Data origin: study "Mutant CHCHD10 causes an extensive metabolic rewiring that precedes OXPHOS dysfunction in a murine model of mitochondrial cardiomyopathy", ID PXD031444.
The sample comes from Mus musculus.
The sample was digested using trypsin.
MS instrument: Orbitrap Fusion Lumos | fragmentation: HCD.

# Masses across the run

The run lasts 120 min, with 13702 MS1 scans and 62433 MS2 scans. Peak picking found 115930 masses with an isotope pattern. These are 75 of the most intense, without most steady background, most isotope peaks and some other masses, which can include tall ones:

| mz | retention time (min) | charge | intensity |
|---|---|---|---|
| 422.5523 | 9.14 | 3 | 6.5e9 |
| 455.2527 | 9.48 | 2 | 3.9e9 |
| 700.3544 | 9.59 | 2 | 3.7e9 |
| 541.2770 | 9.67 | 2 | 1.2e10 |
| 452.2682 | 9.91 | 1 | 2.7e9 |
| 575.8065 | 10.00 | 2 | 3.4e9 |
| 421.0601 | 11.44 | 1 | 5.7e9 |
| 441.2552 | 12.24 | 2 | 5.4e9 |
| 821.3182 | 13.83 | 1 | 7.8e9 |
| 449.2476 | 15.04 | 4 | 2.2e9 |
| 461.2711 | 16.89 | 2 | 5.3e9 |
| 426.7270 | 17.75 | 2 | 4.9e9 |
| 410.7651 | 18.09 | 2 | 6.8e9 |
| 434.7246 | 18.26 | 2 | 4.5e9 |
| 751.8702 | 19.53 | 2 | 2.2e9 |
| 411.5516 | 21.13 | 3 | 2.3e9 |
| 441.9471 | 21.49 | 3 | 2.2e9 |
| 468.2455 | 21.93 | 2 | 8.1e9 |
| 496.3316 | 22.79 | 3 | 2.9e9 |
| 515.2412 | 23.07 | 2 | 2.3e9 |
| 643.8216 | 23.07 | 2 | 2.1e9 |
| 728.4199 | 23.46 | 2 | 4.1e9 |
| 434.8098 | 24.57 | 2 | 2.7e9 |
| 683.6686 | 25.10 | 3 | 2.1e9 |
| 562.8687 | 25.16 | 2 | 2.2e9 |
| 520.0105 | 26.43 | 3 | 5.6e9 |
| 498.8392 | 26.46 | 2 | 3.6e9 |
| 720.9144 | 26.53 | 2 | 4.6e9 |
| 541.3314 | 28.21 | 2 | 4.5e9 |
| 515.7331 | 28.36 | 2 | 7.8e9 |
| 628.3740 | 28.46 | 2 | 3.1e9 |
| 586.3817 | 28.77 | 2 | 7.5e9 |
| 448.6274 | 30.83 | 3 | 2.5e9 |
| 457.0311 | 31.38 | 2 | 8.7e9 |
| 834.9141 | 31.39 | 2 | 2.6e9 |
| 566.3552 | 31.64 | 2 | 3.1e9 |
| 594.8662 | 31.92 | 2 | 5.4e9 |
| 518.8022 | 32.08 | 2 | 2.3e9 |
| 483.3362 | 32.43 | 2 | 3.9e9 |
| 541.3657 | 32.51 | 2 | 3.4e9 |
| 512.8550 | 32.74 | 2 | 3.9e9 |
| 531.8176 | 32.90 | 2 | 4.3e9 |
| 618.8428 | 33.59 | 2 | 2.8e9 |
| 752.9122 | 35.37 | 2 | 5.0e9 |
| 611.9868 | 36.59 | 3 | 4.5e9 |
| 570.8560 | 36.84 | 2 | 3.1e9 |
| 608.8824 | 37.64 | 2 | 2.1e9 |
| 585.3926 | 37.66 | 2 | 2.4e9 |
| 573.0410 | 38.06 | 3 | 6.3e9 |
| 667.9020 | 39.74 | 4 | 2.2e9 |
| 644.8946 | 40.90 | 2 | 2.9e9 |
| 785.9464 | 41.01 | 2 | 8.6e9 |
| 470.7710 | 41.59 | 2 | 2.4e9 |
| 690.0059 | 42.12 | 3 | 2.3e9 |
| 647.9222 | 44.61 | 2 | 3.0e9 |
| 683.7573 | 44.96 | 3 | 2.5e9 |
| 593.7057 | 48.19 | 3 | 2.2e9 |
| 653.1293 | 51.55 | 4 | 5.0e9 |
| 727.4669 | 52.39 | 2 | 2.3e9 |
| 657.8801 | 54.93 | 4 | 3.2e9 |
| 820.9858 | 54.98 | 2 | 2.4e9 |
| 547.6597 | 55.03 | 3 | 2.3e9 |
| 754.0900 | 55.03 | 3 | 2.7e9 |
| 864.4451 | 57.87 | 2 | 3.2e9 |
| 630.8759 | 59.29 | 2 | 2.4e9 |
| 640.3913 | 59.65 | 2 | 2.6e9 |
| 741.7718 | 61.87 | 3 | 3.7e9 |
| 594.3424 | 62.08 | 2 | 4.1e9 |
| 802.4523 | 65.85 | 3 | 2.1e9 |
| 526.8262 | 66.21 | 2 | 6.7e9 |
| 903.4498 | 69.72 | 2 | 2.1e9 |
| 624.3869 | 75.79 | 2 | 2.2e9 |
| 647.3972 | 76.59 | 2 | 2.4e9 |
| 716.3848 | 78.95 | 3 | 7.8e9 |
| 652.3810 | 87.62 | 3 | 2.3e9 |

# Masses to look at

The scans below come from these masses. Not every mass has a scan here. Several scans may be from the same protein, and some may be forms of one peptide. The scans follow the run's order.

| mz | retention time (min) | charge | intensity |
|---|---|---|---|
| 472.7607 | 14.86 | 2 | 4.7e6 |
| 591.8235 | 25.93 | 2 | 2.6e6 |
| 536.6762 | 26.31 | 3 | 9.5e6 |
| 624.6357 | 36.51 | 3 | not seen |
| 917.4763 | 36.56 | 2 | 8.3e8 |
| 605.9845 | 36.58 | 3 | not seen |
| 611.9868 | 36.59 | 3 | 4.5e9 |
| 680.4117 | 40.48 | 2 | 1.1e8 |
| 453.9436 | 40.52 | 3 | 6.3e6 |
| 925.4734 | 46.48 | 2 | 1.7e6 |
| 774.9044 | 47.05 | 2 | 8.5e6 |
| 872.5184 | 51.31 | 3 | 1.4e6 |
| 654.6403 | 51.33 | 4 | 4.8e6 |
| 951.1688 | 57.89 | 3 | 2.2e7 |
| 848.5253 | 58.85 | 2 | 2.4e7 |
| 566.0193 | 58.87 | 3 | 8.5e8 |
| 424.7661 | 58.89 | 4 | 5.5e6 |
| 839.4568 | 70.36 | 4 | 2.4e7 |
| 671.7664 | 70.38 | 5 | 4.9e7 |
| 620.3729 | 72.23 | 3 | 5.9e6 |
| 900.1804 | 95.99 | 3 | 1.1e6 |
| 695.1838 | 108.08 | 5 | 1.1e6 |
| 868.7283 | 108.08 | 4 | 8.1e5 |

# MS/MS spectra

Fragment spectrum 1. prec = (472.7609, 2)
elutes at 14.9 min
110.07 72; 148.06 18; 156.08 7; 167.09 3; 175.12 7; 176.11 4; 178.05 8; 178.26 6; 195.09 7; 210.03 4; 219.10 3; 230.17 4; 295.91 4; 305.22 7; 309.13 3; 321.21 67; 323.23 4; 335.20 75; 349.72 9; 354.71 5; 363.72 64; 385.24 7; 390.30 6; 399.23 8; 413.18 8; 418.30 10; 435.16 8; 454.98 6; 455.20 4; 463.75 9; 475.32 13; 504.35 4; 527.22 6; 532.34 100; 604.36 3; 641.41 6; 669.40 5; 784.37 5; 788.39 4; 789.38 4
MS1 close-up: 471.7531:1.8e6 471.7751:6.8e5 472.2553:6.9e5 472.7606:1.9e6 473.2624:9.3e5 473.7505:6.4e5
Fragment matches: 148.06 is y1, 219.10 is y2, 413.18 is y4, 527.22 is y6, 418.30 is b1, 475.32 is b2, 532.34 is b3, 669.40 is b4, 335.20 is b4²⁺, 363.72 is b5²⁺, 399.23 is b6²⁺, 354.71 is b5-H2O²⁺, 390.30 is a1, 504.35 is a3, 641.41 is a4, 463.75 is prec-H2O²⁺, 167.09 is internal-GH-CO, 195.09 is internal-GH, 309.13 is internal-GGHG, 110.07 is imm H, 305.22 is intact tag
Assignment: (+304.21)-IGGHGAE
Confidence: near certain, 98%
Not ruled out: none found

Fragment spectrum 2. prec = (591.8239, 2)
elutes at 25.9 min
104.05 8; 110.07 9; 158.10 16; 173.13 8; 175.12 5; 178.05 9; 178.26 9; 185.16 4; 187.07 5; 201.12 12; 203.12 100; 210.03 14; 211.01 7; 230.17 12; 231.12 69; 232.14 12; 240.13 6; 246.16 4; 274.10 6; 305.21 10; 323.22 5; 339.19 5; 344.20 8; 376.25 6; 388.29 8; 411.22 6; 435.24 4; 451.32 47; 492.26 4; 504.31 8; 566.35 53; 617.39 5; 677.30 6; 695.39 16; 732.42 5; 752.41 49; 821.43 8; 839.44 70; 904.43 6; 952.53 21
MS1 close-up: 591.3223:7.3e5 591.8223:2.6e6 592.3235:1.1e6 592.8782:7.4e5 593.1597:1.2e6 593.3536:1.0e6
Fragment matches: 451.32 is y1, 566.35 is y2, 695.39 is y3, 752.41 is y4, 839.44 is y5, 952.53 is y6, 231.12 is b2, 344.20 is b3, 821.43 is y5-H2O, 411.22 is y5-H2O²⁺, 203.12 is a2, 173.13 is internal-LS-CO, 187.07 is internal-GE, 201.12 is internal-LS, 274.10 is internal-SGE, 104.05 is imm M, 305.21 is intact tag
Assignment: MVLSGEDK(+304.21)
Confidence: near certain, 99%
Not ruled out: none found

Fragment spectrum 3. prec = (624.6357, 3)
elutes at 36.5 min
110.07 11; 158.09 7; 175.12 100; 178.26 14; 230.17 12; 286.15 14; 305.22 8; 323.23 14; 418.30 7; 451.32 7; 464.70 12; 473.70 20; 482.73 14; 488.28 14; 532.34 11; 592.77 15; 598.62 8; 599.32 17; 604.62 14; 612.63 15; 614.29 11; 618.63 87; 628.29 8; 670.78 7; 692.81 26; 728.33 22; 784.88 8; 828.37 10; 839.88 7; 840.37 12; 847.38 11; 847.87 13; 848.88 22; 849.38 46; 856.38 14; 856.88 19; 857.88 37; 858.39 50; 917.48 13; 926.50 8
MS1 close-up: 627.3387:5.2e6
Fragment matches: 175.12 is y1, 488.28 is y4, 670.78 is y12²⁺, 418.30 is b1, 532.34 is b3, 482.73 is b7²⁺, 592.77 is b9²⁺, 628.29 is b10²⁺, 692.81 is b11²⁺, 728.33 is b12²⁺, 784.88 is b13²⁺, 158.09 is y1-NH3, 286.15 is y2-H2O, 599.32 is y5-H2O, 618.63 is prec-H2O³⁺, 110.07 is imm H, 305.22 is intact tag
Assignment: (+304.21)-IGGHGAEYGAEALER and a calcium ion in place of two protons (+37.947 Da), position not fixed by the fragments
Confidence: very likely, 90%
Not ruled out: none found

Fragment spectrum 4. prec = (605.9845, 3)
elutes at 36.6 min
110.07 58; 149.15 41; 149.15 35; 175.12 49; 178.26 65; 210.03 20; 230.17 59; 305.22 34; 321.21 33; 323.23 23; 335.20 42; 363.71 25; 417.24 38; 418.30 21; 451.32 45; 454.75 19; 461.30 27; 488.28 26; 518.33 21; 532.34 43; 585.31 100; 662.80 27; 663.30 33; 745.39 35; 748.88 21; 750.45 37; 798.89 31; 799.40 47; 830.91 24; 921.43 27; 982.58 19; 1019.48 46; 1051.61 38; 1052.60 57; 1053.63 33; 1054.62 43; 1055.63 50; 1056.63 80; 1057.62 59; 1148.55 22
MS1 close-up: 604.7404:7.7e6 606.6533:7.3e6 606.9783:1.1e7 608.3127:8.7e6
Relative to scan 3, this peptide measures about 55.95 Da lighter. Shared peaks include that scan's b1, b3, y1 and y4. Moved by the same mass, divided by the ion's charge: that scan's b7²⁺ to 454.75.
Fragment matches: 175.12 is y1, 417.24 is y3, 488.28 is y4, 745.39 is y7, 1019.48 is y9, 418.30 is b1, 532.34 is b3, 335.20 is b4²⁺, 363.71 is b5²⁺, 454.75 is b7²⁺, 662.80 is y13-NH3²⁺, 110.07 is imm H, 305.22 is intact tag, 663.30 is y13-NH3²⁺ M+1
Assignment: (+304.21)-IGGHGAE(-18.01)YGAEALER
Confidence: very likely, 90%
Not ruled out: none found

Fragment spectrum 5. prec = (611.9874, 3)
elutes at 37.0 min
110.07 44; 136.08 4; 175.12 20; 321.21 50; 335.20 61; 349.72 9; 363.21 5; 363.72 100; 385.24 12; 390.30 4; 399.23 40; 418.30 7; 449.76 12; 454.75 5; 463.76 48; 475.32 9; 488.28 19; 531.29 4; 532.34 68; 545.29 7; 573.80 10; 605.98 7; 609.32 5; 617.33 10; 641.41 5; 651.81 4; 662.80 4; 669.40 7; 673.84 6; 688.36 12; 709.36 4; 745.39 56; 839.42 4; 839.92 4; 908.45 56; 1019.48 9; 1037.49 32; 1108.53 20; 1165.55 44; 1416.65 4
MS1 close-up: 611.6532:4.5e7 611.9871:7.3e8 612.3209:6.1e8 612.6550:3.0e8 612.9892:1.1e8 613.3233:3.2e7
Relative to scan 4, this peptide measures about 18.01 Da heavier. The peaks in common include scan 4's b1, b3, b4²⁺, b5²⁺, y1, y4 and y7. Shifted by that mass, divided by the ion's charge: scan 4's b7²⁺ to 463.76, y9 to 1037.49.
Fragment matches: 175.12 is y1, 488.28 is y4, 617.33 is y5, 688.36 is y6, 745.39 is y7, 908.45 is y8, 1037.49 is y9, 1108.53 is y10, 1165.55 is y11, 651.81 is y12²⁺, 1416.65 is y14, 418.30 is b1, 475.32 is b2, 532.34 is b3, 669.40 is b4, 335.20 is b4²⁺, 363.72 is b5²⁺, 399.23 is b6²⁺, 463.76 is b7²⁺, 545.29 is b8²⁺, 573.80 is b9²⁺, 609.32 is b10²⁺, 673.84 is b11²⁺, 709.36 is b12²⁺, 1019.48 is y9-H2O, 454.75 is b7-H2O²⁺, 390.30 is a1, 641.41 is a4, 605.98 is prec-H2O³⁺, 110.07 is imm H, 136.08 is imm Y
Assignment: (+304.21)-IGGHGAEYGAEALER
Confidence: near certain, 99%
Not ruled out: none found

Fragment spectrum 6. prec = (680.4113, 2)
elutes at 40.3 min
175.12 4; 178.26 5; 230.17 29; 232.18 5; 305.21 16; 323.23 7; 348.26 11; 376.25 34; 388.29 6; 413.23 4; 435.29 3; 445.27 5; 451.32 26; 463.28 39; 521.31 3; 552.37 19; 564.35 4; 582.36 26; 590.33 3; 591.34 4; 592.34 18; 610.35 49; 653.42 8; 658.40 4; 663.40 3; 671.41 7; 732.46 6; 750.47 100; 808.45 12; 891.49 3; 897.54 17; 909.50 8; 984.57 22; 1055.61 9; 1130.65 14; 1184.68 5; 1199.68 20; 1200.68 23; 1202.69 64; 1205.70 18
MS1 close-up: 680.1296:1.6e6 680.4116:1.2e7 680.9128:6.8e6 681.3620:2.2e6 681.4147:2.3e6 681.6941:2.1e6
Fragment matches: 451.32 is y1, 552.37 is y2, 653.42 is y3, 750.47 is y4, 897.54 is y5, 984.57 is y6, 376.25 is b1, 463.28 is b2, 610.35 is b3, 808.45 is b5, 909.50 is b6, 732.46 is y4-H2O, 445.27 is b2-H2O, 592.34 is b3-H2O, 891.49 is b6-H2O, 348.26 is a1, 435.29 is a2, 582.36 is a3, 671.41 is prec-H2O²⁺, 305.21 is intact tag
Assignment: (+304.21)-ASFPTTK(+304.21)
Confidence: near certain, 99%
Not ruled out: none found

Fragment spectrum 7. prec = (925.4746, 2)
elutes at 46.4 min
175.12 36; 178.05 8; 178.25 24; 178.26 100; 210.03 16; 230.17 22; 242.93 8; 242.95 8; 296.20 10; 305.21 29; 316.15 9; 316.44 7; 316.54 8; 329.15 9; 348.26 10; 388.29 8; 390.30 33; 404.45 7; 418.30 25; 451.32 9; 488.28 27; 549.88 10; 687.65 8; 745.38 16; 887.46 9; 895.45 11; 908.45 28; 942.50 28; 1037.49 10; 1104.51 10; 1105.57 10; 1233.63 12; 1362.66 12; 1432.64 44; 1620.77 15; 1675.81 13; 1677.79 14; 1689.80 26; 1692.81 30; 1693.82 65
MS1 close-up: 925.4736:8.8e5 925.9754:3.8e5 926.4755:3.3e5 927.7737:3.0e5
Against scan 5, the neutral mass is about 15.99 Da heavier. Recurring here: scan 5's b1, y1, y4, y7, y8 and y9. Shifted by that mass: scan 5's y14 to 1432.64.
Fragment matches: 175.12 is y1, 488.28 is y4, 745.38 is y7, 908.45 is y8, 1037.49 is y9, 1432.64 is y14, 418.30 is b1, 942.50 is b7, 1105.57 is b8, 1233.63 is b10, 1362.66 is b11, 1675.81 is b14, 390.30 is a1, 329.15 is internal-GAEA, 305.21 is intact tag
Assignment: (+304.21)-IGGH(+15.99)GAEYGAEALER
Confidence: likely, 70%
Not ruled out: none of these (long shot, 30%)

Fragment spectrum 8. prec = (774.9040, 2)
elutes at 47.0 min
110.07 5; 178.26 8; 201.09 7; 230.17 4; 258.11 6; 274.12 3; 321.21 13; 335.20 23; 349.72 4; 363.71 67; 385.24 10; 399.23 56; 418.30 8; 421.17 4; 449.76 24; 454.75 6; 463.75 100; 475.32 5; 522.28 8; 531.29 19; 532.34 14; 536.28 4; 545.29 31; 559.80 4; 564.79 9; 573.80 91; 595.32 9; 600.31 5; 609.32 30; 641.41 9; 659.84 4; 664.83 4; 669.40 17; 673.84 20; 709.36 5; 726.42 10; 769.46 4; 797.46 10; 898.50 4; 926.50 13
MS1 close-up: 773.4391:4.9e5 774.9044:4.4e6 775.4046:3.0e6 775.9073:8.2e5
Compared with scan 5, this peptide measures about 285.15 Da lighter. Shared peaks include scan 5's b4, b6²⁺, b7²⁺, b8²⁺, b9²⁺, b10²⁺, b11²⁺ and b12²⁺.
Fragment matches: 418.30 is b1, 475.32 is b2, 532.34 is b3, 669.40 is b4, 726.42 is b5, 797.46 is b6, 399.23 is b6²⁺, 926.50 is b7, 463.75 is b7²⁺, 545.29 is b8²⁺, 573.80 is b9²⁺, 609.32 is b10²⁺, 673.84 is b11²⁺, 709.36 is b12²⁺, 454.75 is b7-H2O²⁺, 536.28 is b8-H2O²⁺, 564.79 is b9-H2O²⁺, 600.31 is b10-H2O²⁺, 664.83 is b11-H2O²⁺, 641.41 is a4, 769.46 is a6, 898.50 is a7, 201.09 is internal-AE, 258.11 is internal-GAE, 421.17 is internal-GAEY, 110.07 is imm H
Assignment: (+304.21)-IGGHGAEYGAEAL
Confidence: near certain, 99%
Not ruled out: none found

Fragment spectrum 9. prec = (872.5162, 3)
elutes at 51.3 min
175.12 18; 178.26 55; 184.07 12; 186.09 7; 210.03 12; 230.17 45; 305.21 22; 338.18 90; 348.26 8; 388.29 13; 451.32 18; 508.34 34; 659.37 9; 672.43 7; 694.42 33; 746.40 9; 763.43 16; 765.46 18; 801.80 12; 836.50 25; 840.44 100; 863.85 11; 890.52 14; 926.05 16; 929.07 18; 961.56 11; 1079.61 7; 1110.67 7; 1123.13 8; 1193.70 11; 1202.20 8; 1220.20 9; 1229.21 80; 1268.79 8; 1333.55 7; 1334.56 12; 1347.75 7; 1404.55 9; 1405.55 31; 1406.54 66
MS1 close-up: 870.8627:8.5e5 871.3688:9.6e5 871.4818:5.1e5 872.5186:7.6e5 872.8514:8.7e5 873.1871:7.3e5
Fragment matches: 451.32 is y1, 508.34 is y2, 694.42 is y3, 765.46 is y4, 836.50 is y5, 1268.79 is y6, 1202.20 is y14²⁺, 801.80 is y14³⁺, 1347.75 is b10, 890.52 is b11²⁺, 926.05 is b12²⁺, 961.56 is b13²⁺, 305.21 is intact tag
Assignment: VLSGEDK(+304.21)SNIK(+304.21)AAWGK(+304.21)
Confidence: very likely, 90%
Not ruled out: none found

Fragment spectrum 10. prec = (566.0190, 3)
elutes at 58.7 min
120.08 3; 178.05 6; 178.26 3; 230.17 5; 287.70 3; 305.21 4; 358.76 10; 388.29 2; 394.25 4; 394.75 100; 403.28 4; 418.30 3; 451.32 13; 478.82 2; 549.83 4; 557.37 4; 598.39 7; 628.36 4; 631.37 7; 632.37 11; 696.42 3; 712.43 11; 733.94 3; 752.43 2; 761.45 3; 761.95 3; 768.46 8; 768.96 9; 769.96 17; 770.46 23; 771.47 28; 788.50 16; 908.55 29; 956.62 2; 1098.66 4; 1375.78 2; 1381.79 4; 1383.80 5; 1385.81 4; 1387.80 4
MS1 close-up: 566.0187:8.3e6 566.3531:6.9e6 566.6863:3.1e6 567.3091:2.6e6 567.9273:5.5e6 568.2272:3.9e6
Fragment matches: 451.32 is y1, 598.39 is y2, 712.43 is y3, 908.55 is y5, 418.30 is b1, 287.70 is b2²⁺, 788.50 is b4, 394.75 is b4²⁺, 1098.66 is b7, 549.83 is b7²⁺, 631.37 is y8-NH3²⁺, 557.37 is b2-NH3, 771.47 is b4-NH3, 120.08 is imm F, 305.21 is intact tag
Assignment: (+304.21)-LRVDPVNFK(+304.21)
Confidence: near certain, 99%
Not ruled out: none found

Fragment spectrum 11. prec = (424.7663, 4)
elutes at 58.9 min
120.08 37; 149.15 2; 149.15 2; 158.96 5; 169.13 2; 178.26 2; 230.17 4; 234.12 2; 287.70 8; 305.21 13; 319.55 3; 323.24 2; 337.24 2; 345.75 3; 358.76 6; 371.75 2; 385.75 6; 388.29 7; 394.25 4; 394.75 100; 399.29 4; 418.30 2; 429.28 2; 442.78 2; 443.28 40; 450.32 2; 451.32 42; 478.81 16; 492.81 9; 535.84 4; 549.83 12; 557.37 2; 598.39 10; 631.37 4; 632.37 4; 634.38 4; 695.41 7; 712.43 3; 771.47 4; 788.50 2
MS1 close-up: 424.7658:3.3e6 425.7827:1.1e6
Same neutral mass as scan 10, in a different charge state and at about the same time. Shared peaks include that scan's b1, b2²⁺, b4, b4²⁺, b7²⁺, y1, y2 and y3.
Fragment matches: 451.32 is y1, 598.39 is y2, 712.43 is y3, 418.30 is b1, 287.70 is b2²⁺, 337.24 is b3²⁺, 788.50 is b4, 394.75 is b4²⁺, 443.28 is b5²⁺, 492.81 is b6²⁺, 549.83 is b7²⁺, 695.41 is y3-NH3, 631.37 is y8-NH3²⁺, 557.37 is b2-NH3, 771.47 is b4-NH3, 385.75 is b4-H2O²⁺, 120.08 is imm F, 305.21 is intact tag
Assignment: (+304.21)-LRVDPVNFK(+304.21)
Confidence: near certain, 99%
Not ruled out: none found

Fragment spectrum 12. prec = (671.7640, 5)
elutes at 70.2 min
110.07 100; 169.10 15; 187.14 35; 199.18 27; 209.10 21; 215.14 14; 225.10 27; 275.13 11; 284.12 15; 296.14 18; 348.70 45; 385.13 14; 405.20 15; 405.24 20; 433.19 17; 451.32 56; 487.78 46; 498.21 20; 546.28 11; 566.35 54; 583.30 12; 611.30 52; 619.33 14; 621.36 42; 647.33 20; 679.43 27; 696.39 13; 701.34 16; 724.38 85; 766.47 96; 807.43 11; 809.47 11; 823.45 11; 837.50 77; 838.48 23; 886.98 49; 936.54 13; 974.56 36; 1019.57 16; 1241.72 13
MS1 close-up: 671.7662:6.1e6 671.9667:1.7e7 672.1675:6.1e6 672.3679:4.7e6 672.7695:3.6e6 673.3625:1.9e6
Fragment matches: 451.32 is y1, 566.35 is y2, 679.43 is y3, 766.47 is y4, 837.50 is y5, 974.56 is y6, 487.78 is y6²⁺, 1241.72 is y9, 621.36 is y9²⁺, 886.98 is y14²⁺, 611.30 is b5, 724.38 is b6, 936.54 is b8, 1019.57 is b9-H2O, 199.18 is a2, 583.30 is a5, 696.39 is a6, 169.10 is internal-PA, 187.14 is internal-TL-CO, 209.10 is internal-HA, 215.14 is internal-TL, 225.10 is internal-SH, 275.13 is internal-HH, 284.12 is internal-PAD, 296.14 is internal-ASH, 385.13 is internal-SHC(+57.02), 433.19 is internal-ASHH, 498.21 is internal-LSHC(+57.02), 110.07 is imm H
Assignment: LLSHC(+57.02)LLVTLASHHPADFTPAVHASLDK(+304.21)
Confidence: very likely, 90%
Not ruled out: none found

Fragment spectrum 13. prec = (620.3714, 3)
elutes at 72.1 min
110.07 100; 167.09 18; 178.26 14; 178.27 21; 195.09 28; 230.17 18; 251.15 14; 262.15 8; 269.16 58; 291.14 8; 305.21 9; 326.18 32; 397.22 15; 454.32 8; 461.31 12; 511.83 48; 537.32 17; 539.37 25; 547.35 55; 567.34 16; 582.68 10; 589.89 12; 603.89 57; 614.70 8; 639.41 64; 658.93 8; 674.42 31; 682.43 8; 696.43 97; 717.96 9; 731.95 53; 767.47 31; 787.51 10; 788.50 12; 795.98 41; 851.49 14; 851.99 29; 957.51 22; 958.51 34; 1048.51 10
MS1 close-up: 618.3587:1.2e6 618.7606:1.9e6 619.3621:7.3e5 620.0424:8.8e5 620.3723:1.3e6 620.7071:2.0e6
Fragment matches: 269.16 is y2, 326.18 is y3, 397.22 is y4, 454.32 is b3²⁺, 511.83 is b4²⁺, 547.35 is b5²⁺, 603.89 is b6²⁺, 639.41 is b7²⁺, 696.43 is b8²⁺, 731.95 is b9²⁺, 767.47 is b10²⁺, 795.98 is b11²⁺, 251.15 is y2-H2O, 167.09 is internal-GH-CO, 195.09 is internal-GH, 110.07 is imm H, 305.21 is intact tag
Assignment: (+304.21)-K(+304.21)VADALANAAGHL
Confidence: near certain, 99%
Not ruled out: none found

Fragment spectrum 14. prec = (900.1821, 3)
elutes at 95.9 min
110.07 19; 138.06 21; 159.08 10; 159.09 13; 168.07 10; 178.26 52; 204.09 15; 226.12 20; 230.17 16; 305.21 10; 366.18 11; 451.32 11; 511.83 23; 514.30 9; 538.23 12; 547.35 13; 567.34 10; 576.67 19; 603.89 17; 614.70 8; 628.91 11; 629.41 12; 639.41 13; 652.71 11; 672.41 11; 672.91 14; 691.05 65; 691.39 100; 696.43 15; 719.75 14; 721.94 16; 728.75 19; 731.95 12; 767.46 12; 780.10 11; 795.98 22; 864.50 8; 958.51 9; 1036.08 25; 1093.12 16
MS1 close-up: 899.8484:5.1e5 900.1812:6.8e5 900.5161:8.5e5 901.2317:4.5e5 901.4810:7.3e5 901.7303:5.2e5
Relative to scan 13, the neutral mass is about 839.43 Da heavier. Shared peaks include that scan's b4²⁺, b5²⁺, b6²⁺, b7²⁺, b8²⁺, b9²⁺, b10²⁺ and b11²⁺.
Fragment matches: 511.83 is b4²⁺, 547.35 is b5²⁺, 603.89 is b6²⁺, 639.41 is b7²⁺, 696.43 is b8²⁺, 731.95 is b9²⁺, 767.46 is b10²⁺, 795.98 is b11²⁺, 864.50 is b12²⁺, 1036.08 is b15²⁺, 159.08 is y2-H2O, 226.12 is internal-PGA, 366.18 is internal-HLD, 110.07 is imm H, 305.21 is intact tag
Assignment: (+304.21)-K(+304.21)VADALANAAGHLDDLPGALSA
Confidence: very likely, 85%
Not ruled out: none of these (long shot, 15%)

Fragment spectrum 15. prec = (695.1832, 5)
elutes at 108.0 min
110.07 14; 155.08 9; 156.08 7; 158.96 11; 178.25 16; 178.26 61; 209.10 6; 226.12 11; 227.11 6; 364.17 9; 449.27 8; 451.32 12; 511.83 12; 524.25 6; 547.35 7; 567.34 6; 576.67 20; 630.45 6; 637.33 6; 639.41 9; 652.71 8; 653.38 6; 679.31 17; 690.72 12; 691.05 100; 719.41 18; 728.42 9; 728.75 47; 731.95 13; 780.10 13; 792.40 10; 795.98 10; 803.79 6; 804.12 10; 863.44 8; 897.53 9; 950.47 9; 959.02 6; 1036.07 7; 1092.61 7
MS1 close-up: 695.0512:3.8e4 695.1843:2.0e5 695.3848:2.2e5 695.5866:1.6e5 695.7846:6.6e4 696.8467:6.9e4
Relative to scan 14, the neutral mass is about 773.36 Da heavier. Shared peaks include that scan's b4²⁺, b5²⁺, b7²⁺, b9²⁺, b11²⁺ and b15²⁺.
Fragment matches: 156.08 is y1, 227.11 is y2, 364.17 is y3, 679.31 is y6, 792.40 is y7, 863.44 is y8, 950.47 is y9, 511.83 is b4²⁺, 547.35 is b5²⁺, 639.41 is b7²⁺, 731.95 is b9²⁺, 795.98 is b11²⁺, 576.67 is b12³⁺, 652.71 is b14³⁺, 1036.07 is b15²⁺, 691.05 is b15³⁺, 1092.61 is b16²⁺, 728.75 is b16³⁺, 780.10 is b18³⁺, 803.79 is b19³⁺, 209.10 is y2-H2O, 155.08 is internal-PG, 226.12 is internal-PGA, 110.07 is imm H, 804.12 is b19³⁺ M+1
Assignment: (+304.21)-K(+304.21)VADALANAAGHLDDLPGALSALSDLHAH
Confidence: near certain, 99%
Not ruled out: none found

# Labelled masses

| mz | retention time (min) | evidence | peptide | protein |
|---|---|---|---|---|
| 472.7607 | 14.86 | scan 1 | (+304.21)-IGGHGAE | Hba-a1 |
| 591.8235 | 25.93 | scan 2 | MVLSGEDK(+304.21) | Hba-a1 |
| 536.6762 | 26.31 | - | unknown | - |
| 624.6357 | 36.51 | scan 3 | (+304.21)-IGGHGAEYGAEALER, carrying a calcium ion in place of two protons (+37.947 Da) at an undetermined site | Hba-a1 |
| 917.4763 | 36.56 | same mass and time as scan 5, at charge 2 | (+304.21)-IGGHGAEYGAEALER | Hba-a1 |
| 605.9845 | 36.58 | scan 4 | (+304.21)-IGGHGAE(-18.01)YGAEALER | Hba-a1 |
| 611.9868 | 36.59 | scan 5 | (+304.21)-IGGHGAEYGAEALER | Hba-a1 |
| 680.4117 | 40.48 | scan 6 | (+304.21)-ASFPTTK(+304.21) | Hba-a1 |
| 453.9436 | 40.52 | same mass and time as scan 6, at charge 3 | (+304.21)-ASFPTTK(+304.21) | Hba-a1 |
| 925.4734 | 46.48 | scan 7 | (+304.21)-IGGH(+15.99)GAEYGAEALER (uncertain) | Hba-a1, if the peptide is right |
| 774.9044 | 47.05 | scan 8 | (+304.21)-IGGHGAEYGAEAL | Hba-a1 |
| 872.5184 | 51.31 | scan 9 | VLSGEDK(+304.21)SNIK(+304.21)AAWGK(+304.21) | Hba-a1 |
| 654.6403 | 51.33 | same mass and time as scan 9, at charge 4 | VLSGEDK(+304.21)SNIK(+304.21)AAWGK(+304.21) | Hba-a1 |
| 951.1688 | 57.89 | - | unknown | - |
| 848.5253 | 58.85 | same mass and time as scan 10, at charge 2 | (+304.21)-LRVDPVNFK(+304.21) | Hba-a1 (or a close relative) |
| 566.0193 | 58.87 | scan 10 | (+304.21)-LRVDPVNFK(+304.21) | Hba-a1 (or a close relative) |
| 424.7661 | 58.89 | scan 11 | (+304.21)-LRVDPVNFK(+304.21) | Hba-a1 (or a close relative) |
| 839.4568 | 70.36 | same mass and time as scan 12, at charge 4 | LLSHC(+57.02)LLVTLASHHPADFTPAVHASLDK(+304.21) | Hba-a1 |
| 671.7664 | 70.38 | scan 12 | LLSHC(+57.02)LLVTLASHHPADFTPAVHASLDK(+304.21) | Hba-a1 |
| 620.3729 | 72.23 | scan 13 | (+304.21)-K(+304.21)VADALANAAGHL | Hba-a1 |
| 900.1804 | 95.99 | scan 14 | (+304.21)-K(+304.21)VADALANAAGHLDDLPGALSA | Hba-a1 |
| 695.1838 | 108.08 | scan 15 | (+304.21)-K(+304.21)VADALANAAGHLDDLPGALSALSDLHAH | Hba-a1 |
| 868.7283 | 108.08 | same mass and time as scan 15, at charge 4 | (+304.21)-K(+304.21)VADALANAAGHLDDLPGALSALSDLHAH | Hba-a1 |

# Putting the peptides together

- Scans 1, 2, 3, 4, 5, 6, 8, 9, 10, 11, 12, 13, 14 and 15: 11 peptides of Alpha globin 1 (Hba-a1, Q91VB8). These scans cover residues 1-32, 35-41, 62-90 and 92-128 of its 142 residues. 1 of the peptides could also come from a close relative. Scan 7 may belong here too.